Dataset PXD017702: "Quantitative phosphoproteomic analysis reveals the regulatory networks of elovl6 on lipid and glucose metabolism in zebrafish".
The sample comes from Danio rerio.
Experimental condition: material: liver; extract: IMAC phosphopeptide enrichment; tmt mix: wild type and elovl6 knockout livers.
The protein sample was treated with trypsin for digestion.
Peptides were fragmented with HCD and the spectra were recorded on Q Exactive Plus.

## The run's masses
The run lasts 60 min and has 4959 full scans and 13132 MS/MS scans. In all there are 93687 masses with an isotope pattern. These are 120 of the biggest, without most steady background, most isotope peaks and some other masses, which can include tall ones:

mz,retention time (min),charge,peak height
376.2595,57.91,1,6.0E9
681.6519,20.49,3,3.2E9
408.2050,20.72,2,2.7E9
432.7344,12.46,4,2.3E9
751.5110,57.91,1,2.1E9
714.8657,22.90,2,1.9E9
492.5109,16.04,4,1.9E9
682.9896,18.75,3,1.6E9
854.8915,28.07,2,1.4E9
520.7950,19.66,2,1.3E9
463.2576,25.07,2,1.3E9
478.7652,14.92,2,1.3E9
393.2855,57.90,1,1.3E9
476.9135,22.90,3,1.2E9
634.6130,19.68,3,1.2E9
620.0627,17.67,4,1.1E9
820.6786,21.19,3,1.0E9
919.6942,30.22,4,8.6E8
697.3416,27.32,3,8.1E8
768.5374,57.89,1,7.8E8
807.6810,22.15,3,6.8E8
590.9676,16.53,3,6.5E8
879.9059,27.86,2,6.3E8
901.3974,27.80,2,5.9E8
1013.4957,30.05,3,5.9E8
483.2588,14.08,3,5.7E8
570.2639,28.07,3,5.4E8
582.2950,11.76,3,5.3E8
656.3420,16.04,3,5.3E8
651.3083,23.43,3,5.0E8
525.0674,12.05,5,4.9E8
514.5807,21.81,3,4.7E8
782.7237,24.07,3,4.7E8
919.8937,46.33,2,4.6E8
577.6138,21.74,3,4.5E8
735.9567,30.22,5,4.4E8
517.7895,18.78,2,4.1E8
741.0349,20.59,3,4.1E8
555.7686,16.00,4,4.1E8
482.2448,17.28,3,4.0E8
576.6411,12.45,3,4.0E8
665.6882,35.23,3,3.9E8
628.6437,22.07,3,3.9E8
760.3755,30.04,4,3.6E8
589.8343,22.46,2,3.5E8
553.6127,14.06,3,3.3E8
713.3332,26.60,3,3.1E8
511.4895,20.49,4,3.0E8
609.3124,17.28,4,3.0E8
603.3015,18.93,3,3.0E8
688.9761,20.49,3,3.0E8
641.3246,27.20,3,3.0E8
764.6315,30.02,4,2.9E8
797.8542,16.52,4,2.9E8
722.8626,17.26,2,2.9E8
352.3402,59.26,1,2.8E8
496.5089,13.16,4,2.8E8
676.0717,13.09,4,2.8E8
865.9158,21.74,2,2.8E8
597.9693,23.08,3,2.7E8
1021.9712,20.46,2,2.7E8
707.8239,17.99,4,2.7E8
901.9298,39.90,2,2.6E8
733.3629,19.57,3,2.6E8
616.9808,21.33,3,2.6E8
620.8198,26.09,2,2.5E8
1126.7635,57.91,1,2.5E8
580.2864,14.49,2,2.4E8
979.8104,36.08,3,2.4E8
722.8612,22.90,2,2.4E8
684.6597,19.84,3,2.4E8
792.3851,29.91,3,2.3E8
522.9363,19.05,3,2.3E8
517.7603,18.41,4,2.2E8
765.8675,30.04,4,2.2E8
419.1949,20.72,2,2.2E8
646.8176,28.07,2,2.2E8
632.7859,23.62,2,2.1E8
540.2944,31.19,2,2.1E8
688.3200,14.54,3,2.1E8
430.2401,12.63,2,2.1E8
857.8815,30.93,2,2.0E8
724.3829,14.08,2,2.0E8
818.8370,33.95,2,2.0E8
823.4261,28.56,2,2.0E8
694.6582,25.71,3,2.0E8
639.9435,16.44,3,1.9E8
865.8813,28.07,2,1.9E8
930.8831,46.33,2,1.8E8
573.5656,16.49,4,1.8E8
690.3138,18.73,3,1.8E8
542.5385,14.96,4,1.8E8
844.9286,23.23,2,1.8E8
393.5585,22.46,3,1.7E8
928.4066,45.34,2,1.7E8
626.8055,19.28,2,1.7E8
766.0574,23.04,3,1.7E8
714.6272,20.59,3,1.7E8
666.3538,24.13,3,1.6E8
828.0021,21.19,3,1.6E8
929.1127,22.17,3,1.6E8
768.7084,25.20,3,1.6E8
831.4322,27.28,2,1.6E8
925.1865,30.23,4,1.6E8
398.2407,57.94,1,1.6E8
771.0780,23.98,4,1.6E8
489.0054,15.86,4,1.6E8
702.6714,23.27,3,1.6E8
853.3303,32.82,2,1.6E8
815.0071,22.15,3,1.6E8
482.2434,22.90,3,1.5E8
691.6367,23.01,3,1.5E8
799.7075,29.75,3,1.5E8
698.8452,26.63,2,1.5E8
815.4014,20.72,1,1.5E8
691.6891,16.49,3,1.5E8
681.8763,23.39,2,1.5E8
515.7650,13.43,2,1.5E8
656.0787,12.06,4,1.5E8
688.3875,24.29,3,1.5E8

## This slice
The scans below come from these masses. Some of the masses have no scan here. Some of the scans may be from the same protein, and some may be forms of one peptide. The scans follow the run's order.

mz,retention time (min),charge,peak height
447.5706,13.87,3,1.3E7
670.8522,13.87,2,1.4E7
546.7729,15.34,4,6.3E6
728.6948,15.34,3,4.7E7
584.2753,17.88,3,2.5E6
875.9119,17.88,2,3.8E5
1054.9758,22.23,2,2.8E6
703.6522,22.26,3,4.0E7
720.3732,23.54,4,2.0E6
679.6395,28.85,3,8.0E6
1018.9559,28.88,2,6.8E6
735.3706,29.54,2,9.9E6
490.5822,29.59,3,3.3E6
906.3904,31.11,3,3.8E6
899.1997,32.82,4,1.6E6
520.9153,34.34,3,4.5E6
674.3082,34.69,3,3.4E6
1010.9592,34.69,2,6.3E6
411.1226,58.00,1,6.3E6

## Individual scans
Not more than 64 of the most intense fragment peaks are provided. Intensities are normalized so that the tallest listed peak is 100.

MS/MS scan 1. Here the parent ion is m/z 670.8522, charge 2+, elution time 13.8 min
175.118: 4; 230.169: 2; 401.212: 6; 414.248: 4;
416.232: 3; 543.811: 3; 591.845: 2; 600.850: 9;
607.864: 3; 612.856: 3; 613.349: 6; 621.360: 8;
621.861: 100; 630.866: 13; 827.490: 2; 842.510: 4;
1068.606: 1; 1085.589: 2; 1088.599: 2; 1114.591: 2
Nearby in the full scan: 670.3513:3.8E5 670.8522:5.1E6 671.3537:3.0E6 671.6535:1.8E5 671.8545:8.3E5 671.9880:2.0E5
Ions assigned:
175.118: y1
401.212: y3
416.232: b2
827.490: y5-H3PO4
414.248: y5-H3PO4^2
842.510: b4-H3PO4
1068.606: b6-H3PO4
621.861: p-H3PO4^2
230.169: intact tag
Interpretation: (+229.16)-ADK(+229.16)S(+79.97)PER
Match confidence: 95%

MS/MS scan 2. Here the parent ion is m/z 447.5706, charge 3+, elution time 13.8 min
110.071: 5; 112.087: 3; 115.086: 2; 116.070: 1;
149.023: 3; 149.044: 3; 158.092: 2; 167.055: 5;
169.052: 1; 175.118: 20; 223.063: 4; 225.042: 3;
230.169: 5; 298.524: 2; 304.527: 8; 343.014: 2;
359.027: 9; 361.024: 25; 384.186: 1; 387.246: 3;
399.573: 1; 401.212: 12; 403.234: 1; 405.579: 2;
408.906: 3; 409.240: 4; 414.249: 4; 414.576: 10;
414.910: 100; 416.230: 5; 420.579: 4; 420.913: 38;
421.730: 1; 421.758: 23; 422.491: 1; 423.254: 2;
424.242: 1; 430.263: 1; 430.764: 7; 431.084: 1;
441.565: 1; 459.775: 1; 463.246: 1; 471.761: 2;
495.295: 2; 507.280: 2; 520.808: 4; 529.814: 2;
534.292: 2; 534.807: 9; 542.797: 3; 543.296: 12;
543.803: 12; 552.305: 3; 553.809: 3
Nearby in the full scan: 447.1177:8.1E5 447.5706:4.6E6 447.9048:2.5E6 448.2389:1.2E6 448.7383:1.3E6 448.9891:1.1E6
Same neutral mass as scan 1, at another charge and at about the same time. Recurring here: scan 1's b2, y1 and y3.
Ions assigned:
175.118: y1
401.212: y3
463.246: y5^2
416.230: b2
387.246: b3^2
158.092: y1-NH3
384.186: y3-NH3
414.249: y5-H3PO4^2
471.761: y6-H3PO4^2
421.758: b4-H3PO4^2
534.807: b6-H3PO4^2
414.910: p-H3PO4^3
441.565: p-H2O^3
112.087: R-NH3 immonium
230.169: intact tag
Interpretation: (+229.16)-ADK(+229.16)S(+79.97)PER
Match confidence: 98%

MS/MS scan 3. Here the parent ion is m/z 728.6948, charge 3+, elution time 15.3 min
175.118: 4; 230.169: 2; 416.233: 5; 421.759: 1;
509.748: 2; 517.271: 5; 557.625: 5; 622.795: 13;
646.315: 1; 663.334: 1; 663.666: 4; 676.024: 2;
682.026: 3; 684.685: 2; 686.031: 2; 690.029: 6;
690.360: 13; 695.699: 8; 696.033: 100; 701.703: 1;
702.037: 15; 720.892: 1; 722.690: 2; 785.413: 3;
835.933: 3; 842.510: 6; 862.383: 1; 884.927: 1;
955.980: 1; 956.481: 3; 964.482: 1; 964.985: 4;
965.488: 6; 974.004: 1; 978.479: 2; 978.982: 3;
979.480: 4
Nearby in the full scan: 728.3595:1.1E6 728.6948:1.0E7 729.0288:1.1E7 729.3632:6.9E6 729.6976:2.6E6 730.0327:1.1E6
Against scan 2, the neutral mass is about 843.37 Da heavier. The peaks in common include that scan's b2 and y1. Shifted by that mass, divided by the ion's charge: that scan's y5^2 to 884.927 (y13^2 here).
Ions assigned:
175.118: y1
517.271: y5
646.315: y6
862.383: y8
509.748: y9^2
622.795: y11^2
884.927: y13^2
416.233: b2
835.933: y13-H3PO4^2
842.510: b4-H3PO4
421.759: b4-H3PO4^2
720.892: b9-H3PO4^2
785.413: b10-H3PO4^2
696.033: p-H3PO4^3
722.690: p-H2O^3
230.169: intact tag
Interpretation: (+229.16)-ADK(+229.16)S(+79.97)PERSEEPSSAR
Match confidence: 99%

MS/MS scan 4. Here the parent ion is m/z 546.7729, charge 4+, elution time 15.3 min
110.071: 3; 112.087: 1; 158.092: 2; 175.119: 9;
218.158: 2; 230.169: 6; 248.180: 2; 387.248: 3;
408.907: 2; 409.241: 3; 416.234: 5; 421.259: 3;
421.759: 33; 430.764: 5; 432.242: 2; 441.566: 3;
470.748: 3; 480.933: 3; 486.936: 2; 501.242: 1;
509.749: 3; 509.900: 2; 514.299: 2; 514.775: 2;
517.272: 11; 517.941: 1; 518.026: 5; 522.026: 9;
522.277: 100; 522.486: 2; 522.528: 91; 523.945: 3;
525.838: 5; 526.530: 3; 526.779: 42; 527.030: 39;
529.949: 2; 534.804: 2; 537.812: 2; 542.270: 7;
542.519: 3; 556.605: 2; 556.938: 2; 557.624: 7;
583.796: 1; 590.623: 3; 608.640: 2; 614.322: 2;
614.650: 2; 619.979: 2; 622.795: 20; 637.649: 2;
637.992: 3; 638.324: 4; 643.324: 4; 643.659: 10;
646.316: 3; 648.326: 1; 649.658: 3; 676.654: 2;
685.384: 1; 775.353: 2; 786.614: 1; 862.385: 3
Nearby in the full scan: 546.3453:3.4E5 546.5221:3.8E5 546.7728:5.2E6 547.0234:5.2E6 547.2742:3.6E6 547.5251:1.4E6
The same neutral mass as scan 3, in a different charge state and at about the same time. Shared peaks include scan 3's b2, y1, y5, y6, y8, y9^2 and y11^2.
Ions assigned:
175.119: y1
517.272: y5
646.316: y6
775.353: y7
862.385: y8
509.749: y9^2
622.795: y11^2
416.234: b2
387.248: b3^2
470.748: b4^2
583.796: b6^2
441.566: b7^3
556.605: b10^3
158.092: y1-NH3
421.759: b4-H3PO4^2
534.804: b6-H3PO4^2
522.277: p-H3PO4^4
542.270: p-H2O^4
542.519: p-NH3^4
112.087: R-NH3 immonium
230.169: intact tag
522.528: p-H3PO4^4 iso1
556.938: b10^3 iso1
Interpretation: (+229.16)-ADK(+229.16)S(+79.97)PERSEEPSSAR
Match confidence: 99%

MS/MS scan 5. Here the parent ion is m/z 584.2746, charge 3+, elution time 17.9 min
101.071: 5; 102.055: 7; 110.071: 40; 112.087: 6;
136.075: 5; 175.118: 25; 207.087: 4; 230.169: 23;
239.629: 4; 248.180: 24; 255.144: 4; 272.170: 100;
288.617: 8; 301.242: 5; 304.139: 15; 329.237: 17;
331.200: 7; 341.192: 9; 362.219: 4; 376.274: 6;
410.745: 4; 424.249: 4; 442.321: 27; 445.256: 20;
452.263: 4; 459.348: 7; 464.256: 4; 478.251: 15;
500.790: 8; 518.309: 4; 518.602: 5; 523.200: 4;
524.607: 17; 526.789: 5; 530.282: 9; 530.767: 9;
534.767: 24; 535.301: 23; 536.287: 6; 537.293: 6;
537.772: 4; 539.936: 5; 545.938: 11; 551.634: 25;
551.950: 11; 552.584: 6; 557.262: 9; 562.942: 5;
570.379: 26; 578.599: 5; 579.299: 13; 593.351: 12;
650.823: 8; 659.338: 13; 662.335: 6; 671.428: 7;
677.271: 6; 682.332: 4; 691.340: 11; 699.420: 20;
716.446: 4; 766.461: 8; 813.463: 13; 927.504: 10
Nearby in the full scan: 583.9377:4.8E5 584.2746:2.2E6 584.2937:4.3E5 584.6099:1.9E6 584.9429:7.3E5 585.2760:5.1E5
Ions assigned:
175.118: y1
272.170: y2
288.617: y4^2
677.271: y5
329.237: b1
442.321: b2
570.379: b3
699.420: b4
813.463: b5
927.504: b6
255.144: y2-NH3
341.192: y3-H3PO4
478.251: y4-H3PO4
239.629: y4-H3PO4^2
579.299: y5-H3PO4
691.340: b10-H3PO4^2
301.242: a1
671.428: a4
562.942: p-CH4SO^3
578.599: p-NH3^3
101.071: Q immonium
102.055: E immonium
110.071: H immonium
112.087: R-NH3 immonium
230.169: intact tag
Interpretation: (+229.16)-VLQENNM(+15.99)THS(+79.97)PR
Match confidence: 99%

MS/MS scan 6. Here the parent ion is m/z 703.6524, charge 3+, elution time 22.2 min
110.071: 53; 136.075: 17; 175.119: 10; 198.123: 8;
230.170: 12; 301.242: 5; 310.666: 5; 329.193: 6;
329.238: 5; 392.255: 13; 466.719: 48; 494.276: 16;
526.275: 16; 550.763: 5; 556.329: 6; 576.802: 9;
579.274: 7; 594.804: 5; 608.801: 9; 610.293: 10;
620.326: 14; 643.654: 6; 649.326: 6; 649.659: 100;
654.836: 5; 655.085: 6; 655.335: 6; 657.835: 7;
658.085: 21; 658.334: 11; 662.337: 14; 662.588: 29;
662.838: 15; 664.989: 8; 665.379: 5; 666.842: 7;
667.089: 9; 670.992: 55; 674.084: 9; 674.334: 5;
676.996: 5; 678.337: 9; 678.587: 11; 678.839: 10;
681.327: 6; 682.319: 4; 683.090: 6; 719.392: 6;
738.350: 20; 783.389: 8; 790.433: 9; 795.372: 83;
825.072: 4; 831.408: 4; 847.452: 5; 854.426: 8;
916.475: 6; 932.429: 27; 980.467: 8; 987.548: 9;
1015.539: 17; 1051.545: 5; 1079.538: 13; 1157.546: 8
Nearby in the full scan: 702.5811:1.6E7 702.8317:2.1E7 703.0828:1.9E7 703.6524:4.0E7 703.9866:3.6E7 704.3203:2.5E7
Ions assigned:
175.119: y1
610.293: y6
681.327: y7
738.350: y8
795.372: y9
932.429: y10
466.719: y10^2
329.238: b1
620.326: b4
783.389: b5
854.426: b6
550.763: y12-H3PO4^2
1157.546: y13-H3PO4
579.274: y13-H3PO4^2
556.329: b4-CH4SO
719.392: b5-CH4SO
790.433: b6-CH4SO
847.452: b7-CH4SO
980.467: b8-H3PO4
1079.538: b9-H3PO4
608.801: b10-H3PO4^2
301.242: a1
670.992: p-H3PO4^3
682.319: p-CH4SO^3
110.071: H immonium
136.075: Y immonium
230.170: intact tag
Interpretation: (+229.16)-VSGM(+15.99)YAGS(+79.97)VHGGAGGYGTR
Match confidence: 99%

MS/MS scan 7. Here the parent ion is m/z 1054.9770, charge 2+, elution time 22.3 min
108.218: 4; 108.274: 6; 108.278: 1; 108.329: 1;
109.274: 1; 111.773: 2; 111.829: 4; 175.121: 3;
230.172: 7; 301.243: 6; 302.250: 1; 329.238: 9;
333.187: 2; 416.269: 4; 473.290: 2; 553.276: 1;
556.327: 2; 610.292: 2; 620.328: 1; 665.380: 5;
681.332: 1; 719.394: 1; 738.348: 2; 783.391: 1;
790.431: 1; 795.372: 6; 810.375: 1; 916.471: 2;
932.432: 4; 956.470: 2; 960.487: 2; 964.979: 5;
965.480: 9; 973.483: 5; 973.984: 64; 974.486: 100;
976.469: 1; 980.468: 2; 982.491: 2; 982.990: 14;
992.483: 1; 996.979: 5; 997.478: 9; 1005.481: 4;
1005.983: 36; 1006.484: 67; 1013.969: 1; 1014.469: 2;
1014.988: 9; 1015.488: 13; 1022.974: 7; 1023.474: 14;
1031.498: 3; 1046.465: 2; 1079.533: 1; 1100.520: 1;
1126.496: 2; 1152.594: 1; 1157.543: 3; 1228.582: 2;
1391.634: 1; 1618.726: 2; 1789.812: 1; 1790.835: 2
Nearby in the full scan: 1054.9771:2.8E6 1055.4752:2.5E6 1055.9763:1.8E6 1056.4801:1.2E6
Same neutral mass as scan 6, in a different charge state and at about the same time. Recurring here: that scan's b4, b5, y1, y6, y7, y8, y9 and y10.
Ions assigned:
175.121: y1
333.187: y3
553.276: y5
610.292: y6
681.332: y7
738.348: y8
795.372: y9
932.432: y10
1031.498: y11
329.238: b1
416.269: b2
473.290: b3
620.328: b4
783.391: b5
1014.469: y11-NH3
1100.520: y12-H3PO4
1157.543: y13-H3PO4
1228.582: y14-H3PO4
1391.634: y15-H3PO4
556.327: b4-CH4SO
719.394: b5-CH4SO
790.431: b6-CH4SO
980.468: b8-H3PO4
1079.533: b9-H3PO4
301.243: a1
1005.983: p-H3PO4^2
1022.974: p-CH4SO^2
1046.465: p-NH3^2
1006.484: p-H3PO4^2 iso1
1023.474: p-CH4SO^2 iso1
Interpretation: (+229.16)-VSGM(+15.99)YAGS(+79.97)VHGGAGGYGTR
Match confidence: 99%

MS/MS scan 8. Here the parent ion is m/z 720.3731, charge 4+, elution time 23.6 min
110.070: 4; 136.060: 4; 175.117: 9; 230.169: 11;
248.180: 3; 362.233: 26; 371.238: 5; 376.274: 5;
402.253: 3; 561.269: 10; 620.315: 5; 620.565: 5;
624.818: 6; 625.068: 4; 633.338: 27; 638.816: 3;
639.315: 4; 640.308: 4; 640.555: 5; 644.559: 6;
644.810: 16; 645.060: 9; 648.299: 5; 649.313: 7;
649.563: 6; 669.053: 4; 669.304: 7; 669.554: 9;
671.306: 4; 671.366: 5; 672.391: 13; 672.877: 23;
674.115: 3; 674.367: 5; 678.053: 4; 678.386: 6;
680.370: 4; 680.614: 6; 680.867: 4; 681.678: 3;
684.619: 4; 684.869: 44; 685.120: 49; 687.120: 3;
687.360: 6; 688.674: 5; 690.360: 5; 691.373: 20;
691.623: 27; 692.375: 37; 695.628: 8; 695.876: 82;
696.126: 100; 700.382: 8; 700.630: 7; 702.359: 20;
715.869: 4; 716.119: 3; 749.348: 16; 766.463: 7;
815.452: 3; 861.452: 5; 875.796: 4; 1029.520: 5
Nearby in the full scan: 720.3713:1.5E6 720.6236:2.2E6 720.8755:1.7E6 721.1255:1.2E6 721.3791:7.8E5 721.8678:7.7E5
Ions assigned:
175.117: y1
371.238: y3
362.233: y6^2
815.452: y12^2
561.269: b3
648.299: b4
749.348: b5
766.463: y12-H3PO4^2
1029.520: b16-H3PO4^2
695.876: p-H3PO4^4
715.869: p-H2O^4
716.119: p-NH3^4
230.169: intact tag
696.126: p-H3PO4^4 iso1
Interpretation: (+229.16)-SEDSTPSTNTPK(+229.16)PSTS(+79.97)PVRPVR
Match confidence: 60%
Other possibilities: (+229.16)-SEDSTPSTNTPK(+229.16)PS(+79.97)TSPVRPVR (15%); (+229.16)-SEDSTPSTNTPK(+229.16)PST(+79.97)SPVRPVR (10%)

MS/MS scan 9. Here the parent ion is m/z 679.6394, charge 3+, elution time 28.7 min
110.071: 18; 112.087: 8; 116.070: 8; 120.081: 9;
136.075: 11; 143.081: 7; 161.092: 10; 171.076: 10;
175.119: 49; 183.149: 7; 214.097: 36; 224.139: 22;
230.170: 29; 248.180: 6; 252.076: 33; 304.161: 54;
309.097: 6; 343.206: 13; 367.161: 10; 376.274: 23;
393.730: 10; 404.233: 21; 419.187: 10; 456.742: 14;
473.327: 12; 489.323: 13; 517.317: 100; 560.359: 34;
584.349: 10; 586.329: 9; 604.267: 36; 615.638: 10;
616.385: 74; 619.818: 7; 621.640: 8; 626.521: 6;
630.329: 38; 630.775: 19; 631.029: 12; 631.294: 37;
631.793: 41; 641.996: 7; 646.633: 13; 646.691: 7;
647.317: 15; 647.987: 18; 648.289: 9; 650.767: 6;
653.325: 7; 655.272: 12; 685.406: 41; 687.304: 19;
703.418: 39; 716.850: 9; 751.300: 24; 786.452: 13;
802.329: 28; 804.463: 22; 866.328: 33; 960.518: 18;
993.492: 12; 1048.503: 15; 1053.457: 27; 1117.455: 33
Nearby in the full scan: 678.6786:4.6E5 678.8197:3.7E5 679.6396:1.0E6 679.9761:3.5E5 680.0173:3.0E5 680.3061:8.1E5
Ions assigned:
175.119: y1
304.161: y2
419.187: y3
604.267: y5
751.300: y6
866.328: y7
404.233: b2
517.317: b3
616.385: b4
703.418: b5
804.463: b6
687.304: y6-CH4SO
802.329: y7-CH4SO
685.406: b5-H2O
786.452: b6-H2O
960.518: b8-H3PO4
489.323: a3
112.087: R-NH3 immonium
230.170: intact tag
Interpretation: (+229.16)-SSLVSTS(+79.97)SLDM(+15.99)GQDER
Match confidence: 50%
Other possibilities: (+229.16)-SSLVSTSS(+79.97)LDM(+15.99)GQDER (45%)

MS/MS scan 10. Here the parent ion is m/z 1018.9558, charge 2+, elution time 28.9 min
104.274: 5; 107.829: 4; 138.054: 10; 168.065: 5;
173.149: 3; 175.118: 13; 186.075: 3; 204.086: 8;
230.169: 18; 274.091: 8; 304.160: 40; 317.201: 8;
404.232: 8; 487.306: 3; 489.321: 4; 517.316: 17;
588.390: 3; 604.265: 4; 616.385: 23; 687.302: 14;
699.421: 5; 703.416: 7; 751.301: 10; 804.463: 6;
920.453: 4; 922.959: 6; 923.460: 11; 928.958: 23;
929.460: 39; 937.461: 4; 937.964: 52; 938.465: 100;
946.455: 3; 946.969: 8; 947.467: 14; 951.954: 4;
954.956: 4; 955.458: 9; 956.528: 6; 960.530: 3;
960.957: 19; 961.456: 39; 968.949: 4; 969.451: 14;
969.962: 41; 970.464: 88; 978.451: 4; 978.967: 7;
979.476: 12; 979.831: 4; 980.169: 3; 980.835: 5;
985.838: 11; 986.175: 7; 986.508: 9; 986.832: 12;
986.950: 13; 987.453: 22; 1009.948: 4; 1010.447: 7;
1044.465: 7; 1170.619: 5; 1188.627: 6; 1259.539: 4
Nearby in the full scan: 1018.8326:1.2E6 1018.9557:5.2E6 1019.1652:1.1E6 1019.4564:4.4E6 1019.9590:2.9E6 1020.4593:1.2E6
Ions assigned:
175.118: y1
304.160: y2
604.265: y5
751.301: y6
317.201: b1
404.232: b2
517.316: b3
616.385: b4
703.416: b5
804.463: b6
687.302: y6-CH4SO
1188.627: b10-H3PO4
489.321: a3
588.390: a4
969.962: p-H3PO4^2
986.950: p-CH4SO^2
1009.948: p-H2O^2
1010.447: p-NH3^2
230.169: intact tag
970.464: p-H3PO4^2 iso1
987.453: p-CH4SO^2 iso1
Interpretation: (+229.16)-SSLVSTS(+79.97)SLDM(+15.99)GQDER
Match confidence: 55%
Other possibilities: (+229.16)-SSLVSTSS(+79.97)LDM(+15.99)GQDER (40%)

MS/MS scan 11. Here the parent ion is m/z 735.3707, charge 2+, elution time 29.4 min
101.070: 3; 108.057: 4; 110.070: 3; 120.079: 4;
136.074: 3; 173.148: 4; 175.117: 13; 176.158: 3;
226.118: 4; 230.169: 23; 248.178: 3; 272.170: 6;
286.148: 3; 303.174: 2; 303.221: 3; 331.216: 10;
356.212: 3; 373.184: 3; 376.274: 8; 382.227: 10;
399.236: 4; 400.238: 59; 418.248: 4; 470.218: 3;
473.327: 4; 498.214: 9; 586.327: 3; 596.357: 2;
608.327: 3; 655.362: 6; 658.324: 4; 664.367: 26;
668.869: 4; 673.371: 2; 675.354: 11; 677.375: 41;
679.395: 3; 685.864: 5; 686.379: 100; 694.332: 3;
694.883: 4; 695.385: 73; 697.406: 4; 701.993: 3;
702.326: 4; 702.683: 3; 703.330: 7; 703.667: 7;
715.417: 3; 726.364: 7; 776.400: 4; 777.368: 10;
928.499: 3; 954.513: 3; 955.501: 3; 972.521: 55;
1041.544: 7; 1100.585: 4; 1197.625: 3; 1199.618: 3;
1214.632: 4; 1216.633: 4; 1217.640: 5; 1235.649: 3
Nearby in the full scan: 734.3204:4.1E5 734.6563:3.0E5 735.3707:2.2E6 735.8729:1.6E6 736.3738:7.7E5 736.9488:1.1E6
Ions assigned:
175.117: y1
303.174: y2
675.354: y5
776.400: y6
972.521: y8
331.216: b1
498.214: b2
694.332: b4
286.148: y2-NH3
658.324: y5-NH3
954.513: y8-H2O
955.501: y8-NH3
1041.544: y9-H3PO4
400.238: b2-H3PO4
596.357: b4-H3PO4
697.406: b5-H3PO4
777.368: b5-H2O
303.221: a1
470.218: a2
686.379: p-H3PO4^2
726.364: p-H2O^2
373.184: internal PFQ
101.070: Q immonium
120.079: F immonium
230.169: intact tag
Interpretation: (+229.16)-TS(+79.97)PVTPFQQR
Match confidence: 99%

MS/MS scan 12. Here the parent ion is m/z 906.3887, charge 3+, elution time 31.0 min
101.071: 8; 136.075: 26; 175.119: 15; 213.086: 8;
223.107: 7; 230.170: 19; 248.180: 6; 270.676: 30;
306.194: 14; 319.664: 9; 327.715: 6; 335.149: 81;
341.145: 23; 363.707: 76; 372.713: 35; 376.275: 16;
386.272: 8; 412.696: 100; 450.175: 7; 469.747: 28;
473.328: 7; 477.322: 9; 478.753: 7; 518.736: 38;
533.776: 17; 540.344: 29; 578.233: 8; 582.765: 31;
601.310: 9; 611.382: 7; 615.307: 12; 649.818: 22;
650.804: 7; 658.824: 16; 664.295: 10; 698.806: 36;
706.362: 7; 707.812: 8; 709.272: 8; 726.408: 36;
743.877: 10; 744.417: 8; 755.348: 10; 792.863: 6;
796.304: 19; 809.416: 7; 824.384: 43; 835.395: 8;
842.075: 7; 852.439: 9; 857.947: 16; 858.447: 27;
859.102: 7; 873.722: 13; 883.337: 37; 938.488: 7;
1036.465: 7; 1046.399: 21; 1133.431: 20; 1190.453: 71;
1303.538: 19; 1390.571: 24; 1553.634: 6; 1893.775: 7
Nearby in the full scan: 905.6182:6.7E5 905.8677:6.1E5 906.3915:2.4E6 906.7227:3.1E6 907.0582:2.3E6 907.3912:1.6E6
Ions assigned:
175.119: y1
335.149: y2
450.175: y3
578.233: y4
709.272: y5
796.304: y6
883.337: y7
1046.399: y8
1133.431: y9
1190.453: y10
1303.538: y11
1390.571: y12
1553.634: y13
1893.775: y16
386.272: b1
319.664: b3^2
824.384: b5
412.696: b5^2
1036.465: b7
518.736: b7^2
582.765: b8^2
664.295: b9^2
707.812: b10^2
792.863: b12^2
540.344: b3-H3PO4
270.676: b3-H3PO4^2
611.382: b4-H3PO4
306.194: b4-H3PO4^2
726.408: b5-H3PO4
363.707: b5-H3PO4^2
938.488: b7-H3PO4
469.747: b7-H3PO4^2
533.776: b8-H3PO4^2
615.307: b9-H3PO4^2
658.824: b10-H3PO4^2
698.806: b10-H2O^2
755.348: b11-H2O^2
743.877: b12-H3PO4^2
873.722: p-H3PO4^3
213.086: internal DP
341.145: internal PDQ
101.071: Q immonium
136.075: Y immonium
230.170: intact tag
Interpretation: (+229.16)-RAT(+79.97)ADPDQYSLGSYSSMQDC(+57.02)R
Match confidence: 99%

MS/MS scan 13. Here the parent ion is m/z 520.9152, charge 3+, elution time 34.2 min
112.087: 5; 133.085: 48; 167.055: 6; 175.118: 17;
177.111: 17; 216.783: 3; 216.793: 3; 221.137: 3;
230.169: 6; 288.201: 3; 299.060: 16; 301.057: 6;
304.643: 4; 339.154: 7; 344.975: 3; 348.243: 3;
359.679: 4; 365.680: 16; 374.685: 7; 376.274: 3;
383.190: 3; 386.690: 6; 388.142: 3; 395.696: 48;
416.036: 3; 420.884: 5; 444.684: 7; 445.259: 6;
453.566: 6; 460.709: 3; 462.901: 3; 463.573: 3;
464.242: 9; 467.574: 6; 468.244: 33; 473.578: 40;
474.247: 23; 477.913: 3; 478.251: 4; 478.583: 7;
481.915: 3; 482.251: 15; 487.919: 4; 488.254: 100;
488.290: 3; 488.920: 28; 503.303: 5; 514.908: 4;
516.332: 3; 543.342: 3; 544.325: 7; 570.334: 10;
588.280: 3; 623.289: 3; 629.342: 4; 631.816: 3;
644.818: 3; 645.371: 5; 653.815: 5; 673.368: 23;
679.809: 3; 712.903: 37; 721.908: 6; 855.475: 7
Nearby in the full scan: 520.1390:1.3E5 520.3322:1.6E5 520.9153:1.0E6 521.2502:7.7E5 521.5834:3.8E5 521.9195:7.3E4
Ions assigned: no assignments
Interpretation: not identified

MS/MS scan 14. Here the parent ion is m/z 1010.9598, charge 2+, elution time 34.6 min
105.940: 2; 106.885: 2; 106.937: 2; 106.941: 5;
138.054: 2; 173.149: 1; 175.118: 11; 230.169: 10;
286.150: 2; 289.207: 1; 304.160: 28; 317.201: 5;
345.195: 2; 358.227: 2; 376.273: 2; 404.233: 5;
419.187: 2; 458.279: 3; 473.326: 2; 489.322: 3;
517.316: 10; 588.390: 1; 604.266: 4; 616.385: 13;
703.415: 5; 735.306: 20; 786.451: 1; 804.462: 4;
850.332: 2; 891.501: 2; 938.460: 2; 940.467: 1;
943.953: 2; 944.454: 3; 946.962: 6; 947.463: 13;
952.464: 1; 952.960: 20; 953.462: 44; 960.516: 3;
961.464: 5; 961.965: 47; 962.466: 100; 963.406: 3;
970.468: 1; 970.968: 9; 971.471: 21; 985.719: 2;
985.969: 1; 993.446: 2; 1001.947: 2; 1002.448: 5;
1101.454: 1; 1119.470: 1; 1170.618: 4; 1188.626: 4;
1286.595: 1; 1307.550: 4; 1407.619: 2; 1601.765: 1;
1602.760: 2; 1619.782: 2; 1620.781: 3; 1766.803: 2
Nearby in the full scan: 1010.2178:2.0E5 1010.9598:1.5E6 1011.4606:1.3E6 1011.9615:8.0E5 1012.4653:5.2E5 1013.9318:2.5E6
Ions assigned:
175.118: y1
304.160: y2
419.187: y3
604.266: y5
735.306: y6
850.332: y7
317.201: b1
404.233: b2
517.316: b3
616.385: b4
703.415: b5
804.462: b6
891.501: b7
1286.595: b10
286.150: y2-H2O
1119.470: y10-H3PO4
1307.550: y12-H3PO4
786.451: b6-H2O
960.516: b8-H3PO4
1188.626: b10-H3PO4
1619.782: b14-H3PO4
289.207: a1
489.322: a3
588.390: a4
961.965: p-H3PO4^2
1001.947: p-H2O^2
1002.448: p-NH3^2
230.169: intact tag
962.466: p-H3PO4^2 iso1
1620.781: b14-H3PO4 iso1
Interpretation: (+229.16)-SSLVSTSS(+79.97)LDMGQDER
Match confidence: 85%
Other possibilities: (+229.16)-SSLVSTS(+79.97)SLDMGQDER (10%)

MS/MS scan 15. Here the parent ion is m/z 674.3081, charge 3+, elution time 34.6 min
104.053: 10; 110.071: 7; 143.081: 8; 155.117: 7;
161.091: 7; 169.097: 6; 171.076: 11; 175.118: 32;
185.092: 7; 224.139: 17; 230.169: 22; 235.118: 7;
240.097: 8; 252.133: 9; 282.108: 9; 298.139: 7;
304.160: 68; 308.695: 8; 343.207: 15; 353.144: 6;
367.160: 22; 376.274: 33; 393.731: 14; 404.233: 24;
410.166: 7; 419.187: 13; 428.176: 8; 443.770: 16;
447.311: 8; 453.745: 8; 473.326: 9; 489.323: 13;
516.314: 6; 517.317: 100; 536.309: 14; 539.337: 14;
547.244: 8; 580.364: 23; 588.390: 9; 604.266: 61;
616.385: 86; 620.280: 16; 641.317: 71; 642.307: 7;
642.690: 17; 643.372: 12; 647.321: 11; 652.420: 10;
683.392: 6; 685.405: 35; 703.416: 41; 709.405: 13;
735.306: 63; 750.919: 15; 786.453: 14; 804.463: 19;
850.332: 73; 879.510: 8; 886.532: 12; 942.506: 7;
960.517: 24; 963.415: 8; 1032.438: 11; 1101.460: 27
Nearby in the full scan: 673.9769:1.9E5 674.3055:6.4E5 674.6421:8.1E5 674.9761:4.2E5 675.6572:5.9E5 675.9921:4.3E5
The same neutral mass as scan 14, in a different charge state and at about the same time. Shared peaks include that scan's b5, b6, y1, y2, y3, y5, y6 and y7.
Ions assigned:
175.118: y1
304.160: y2
419.187: y3
547.244: y4
604.266: y5
735.306: y6
850.332: y7
963.415: y8
404.233: b2
517.317: b3
616.385: b4
703.416: b5
804.463: b6
1032.438: y9-H3PO4
685.405: b5-H2O
786.453: b6-H2O
960.517: b8-H3PO4
489.323: a3
588.390: a4
104.053: M immonium
230.169: intact tag
Interpretation: (+229.16)-SSLVSTSS(+79.97)LDMGQDER
Match confidence: 70%
Other possibilities: (+229.16)-SSLVSTS(+79.97)SLDMGQDER (25%)

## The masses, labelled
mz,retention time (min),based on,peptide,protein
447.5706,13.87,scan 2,(+229.16)-ADK(+229.16)S(+79.97)PER,zc3h11a
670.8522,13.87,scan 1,(+229.16)-ADK(+229.16)S(+79.97)PER,zc3h11a
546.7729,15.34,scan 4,(+229.16)-ADK(+229.16)S(+79.97)PERSEEPSSAR,zc3h11a
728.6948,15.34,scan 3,(+229.16)-ADK(+229.16)S(+79.97)PERSEEPSSAR,zc3h11a
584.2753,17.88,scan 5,(+229.16)-VLQENNM(+15.99)THS(+79.97)PR,osbpl3a
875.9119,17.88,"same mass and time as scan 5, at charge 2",(+229.16)-VLQENNM(+15.99)THS(+79.97)PR,osbpl3a
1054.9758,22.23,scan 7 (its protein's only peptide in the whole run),(+229.16)-VSGM(+15.99)YAGS(+79.97)VHGGAGGYGTR,krt91 (or a close relative) (rests on one peptide)
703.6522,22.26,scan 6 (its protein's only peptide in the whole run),(+229.16)-VSGM(+15.99)YAGS(+79.97)VHGGAGGYGTR,krt91 (or a close relative) (rests on one peptide)
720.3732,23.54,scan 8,(+229.16)-SEDSTPSTNTPK(+229.16)PSTS(+79.97)PVRPVR (site uncertain),zc3h11a
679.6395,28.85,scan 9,(+229.16)-SSLVSTS(+79.97)SLDM(+15.99)GQDER (site uncertain),rapgef2b
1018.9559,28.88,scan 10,(+229.16)-SSLVSTS(+79.97)SLDM(+15.99)GQDER (site uncertain),rapgef2b
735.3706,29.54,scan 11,(+229.16)-TS(+79.97)PVTPFQQR,osbpl3a
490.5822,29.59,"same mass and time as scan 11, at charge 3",(+229.16)-TS(+79.97)PVTPFQQR,osbpl3a
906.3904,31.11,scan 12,(+229.16)-RAT(+79.97)ADPDQYSLGSYSSMQDC(+57.02)R,rapgef2b
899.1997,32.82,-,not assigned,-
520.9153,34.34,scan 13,not assigned,-
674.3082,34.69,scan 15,(+229.16)-SSLVSTSS(+79.97)LDMGQDER (site uncertain),rapgef2b
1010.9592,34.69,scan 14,(+229.16)-SSLVSTSS(+79.97)LDMGQDER (site uncertain),rapgef2b
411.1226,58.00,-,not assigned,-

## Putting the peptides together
- Scans 1, 2, 3, 4 and 8: 3 peptides of Zinc finger CCCH domain-containing protein 11A (zc3h11a, A0ACD6B699). These scans cover residues 402-416 and 589-610 of its 794 residues.
- Scans 5 and 11: 2 peptides of Oxysterol-binding protein-related protein 3a isoform X1 (osbpl3a, A0AC58HY28). These scans cover residues 14-23 and 768-779 of its 813 residues.
- Scans 9, 10, 12, 14 and 15: 2 peptides of Rap guanine nucleotide exchange factor 2 (rapgef2b, A0A8M6Z2S8). These scans cover residues 1328-1343 and 1364-1384 of its 1629 residues.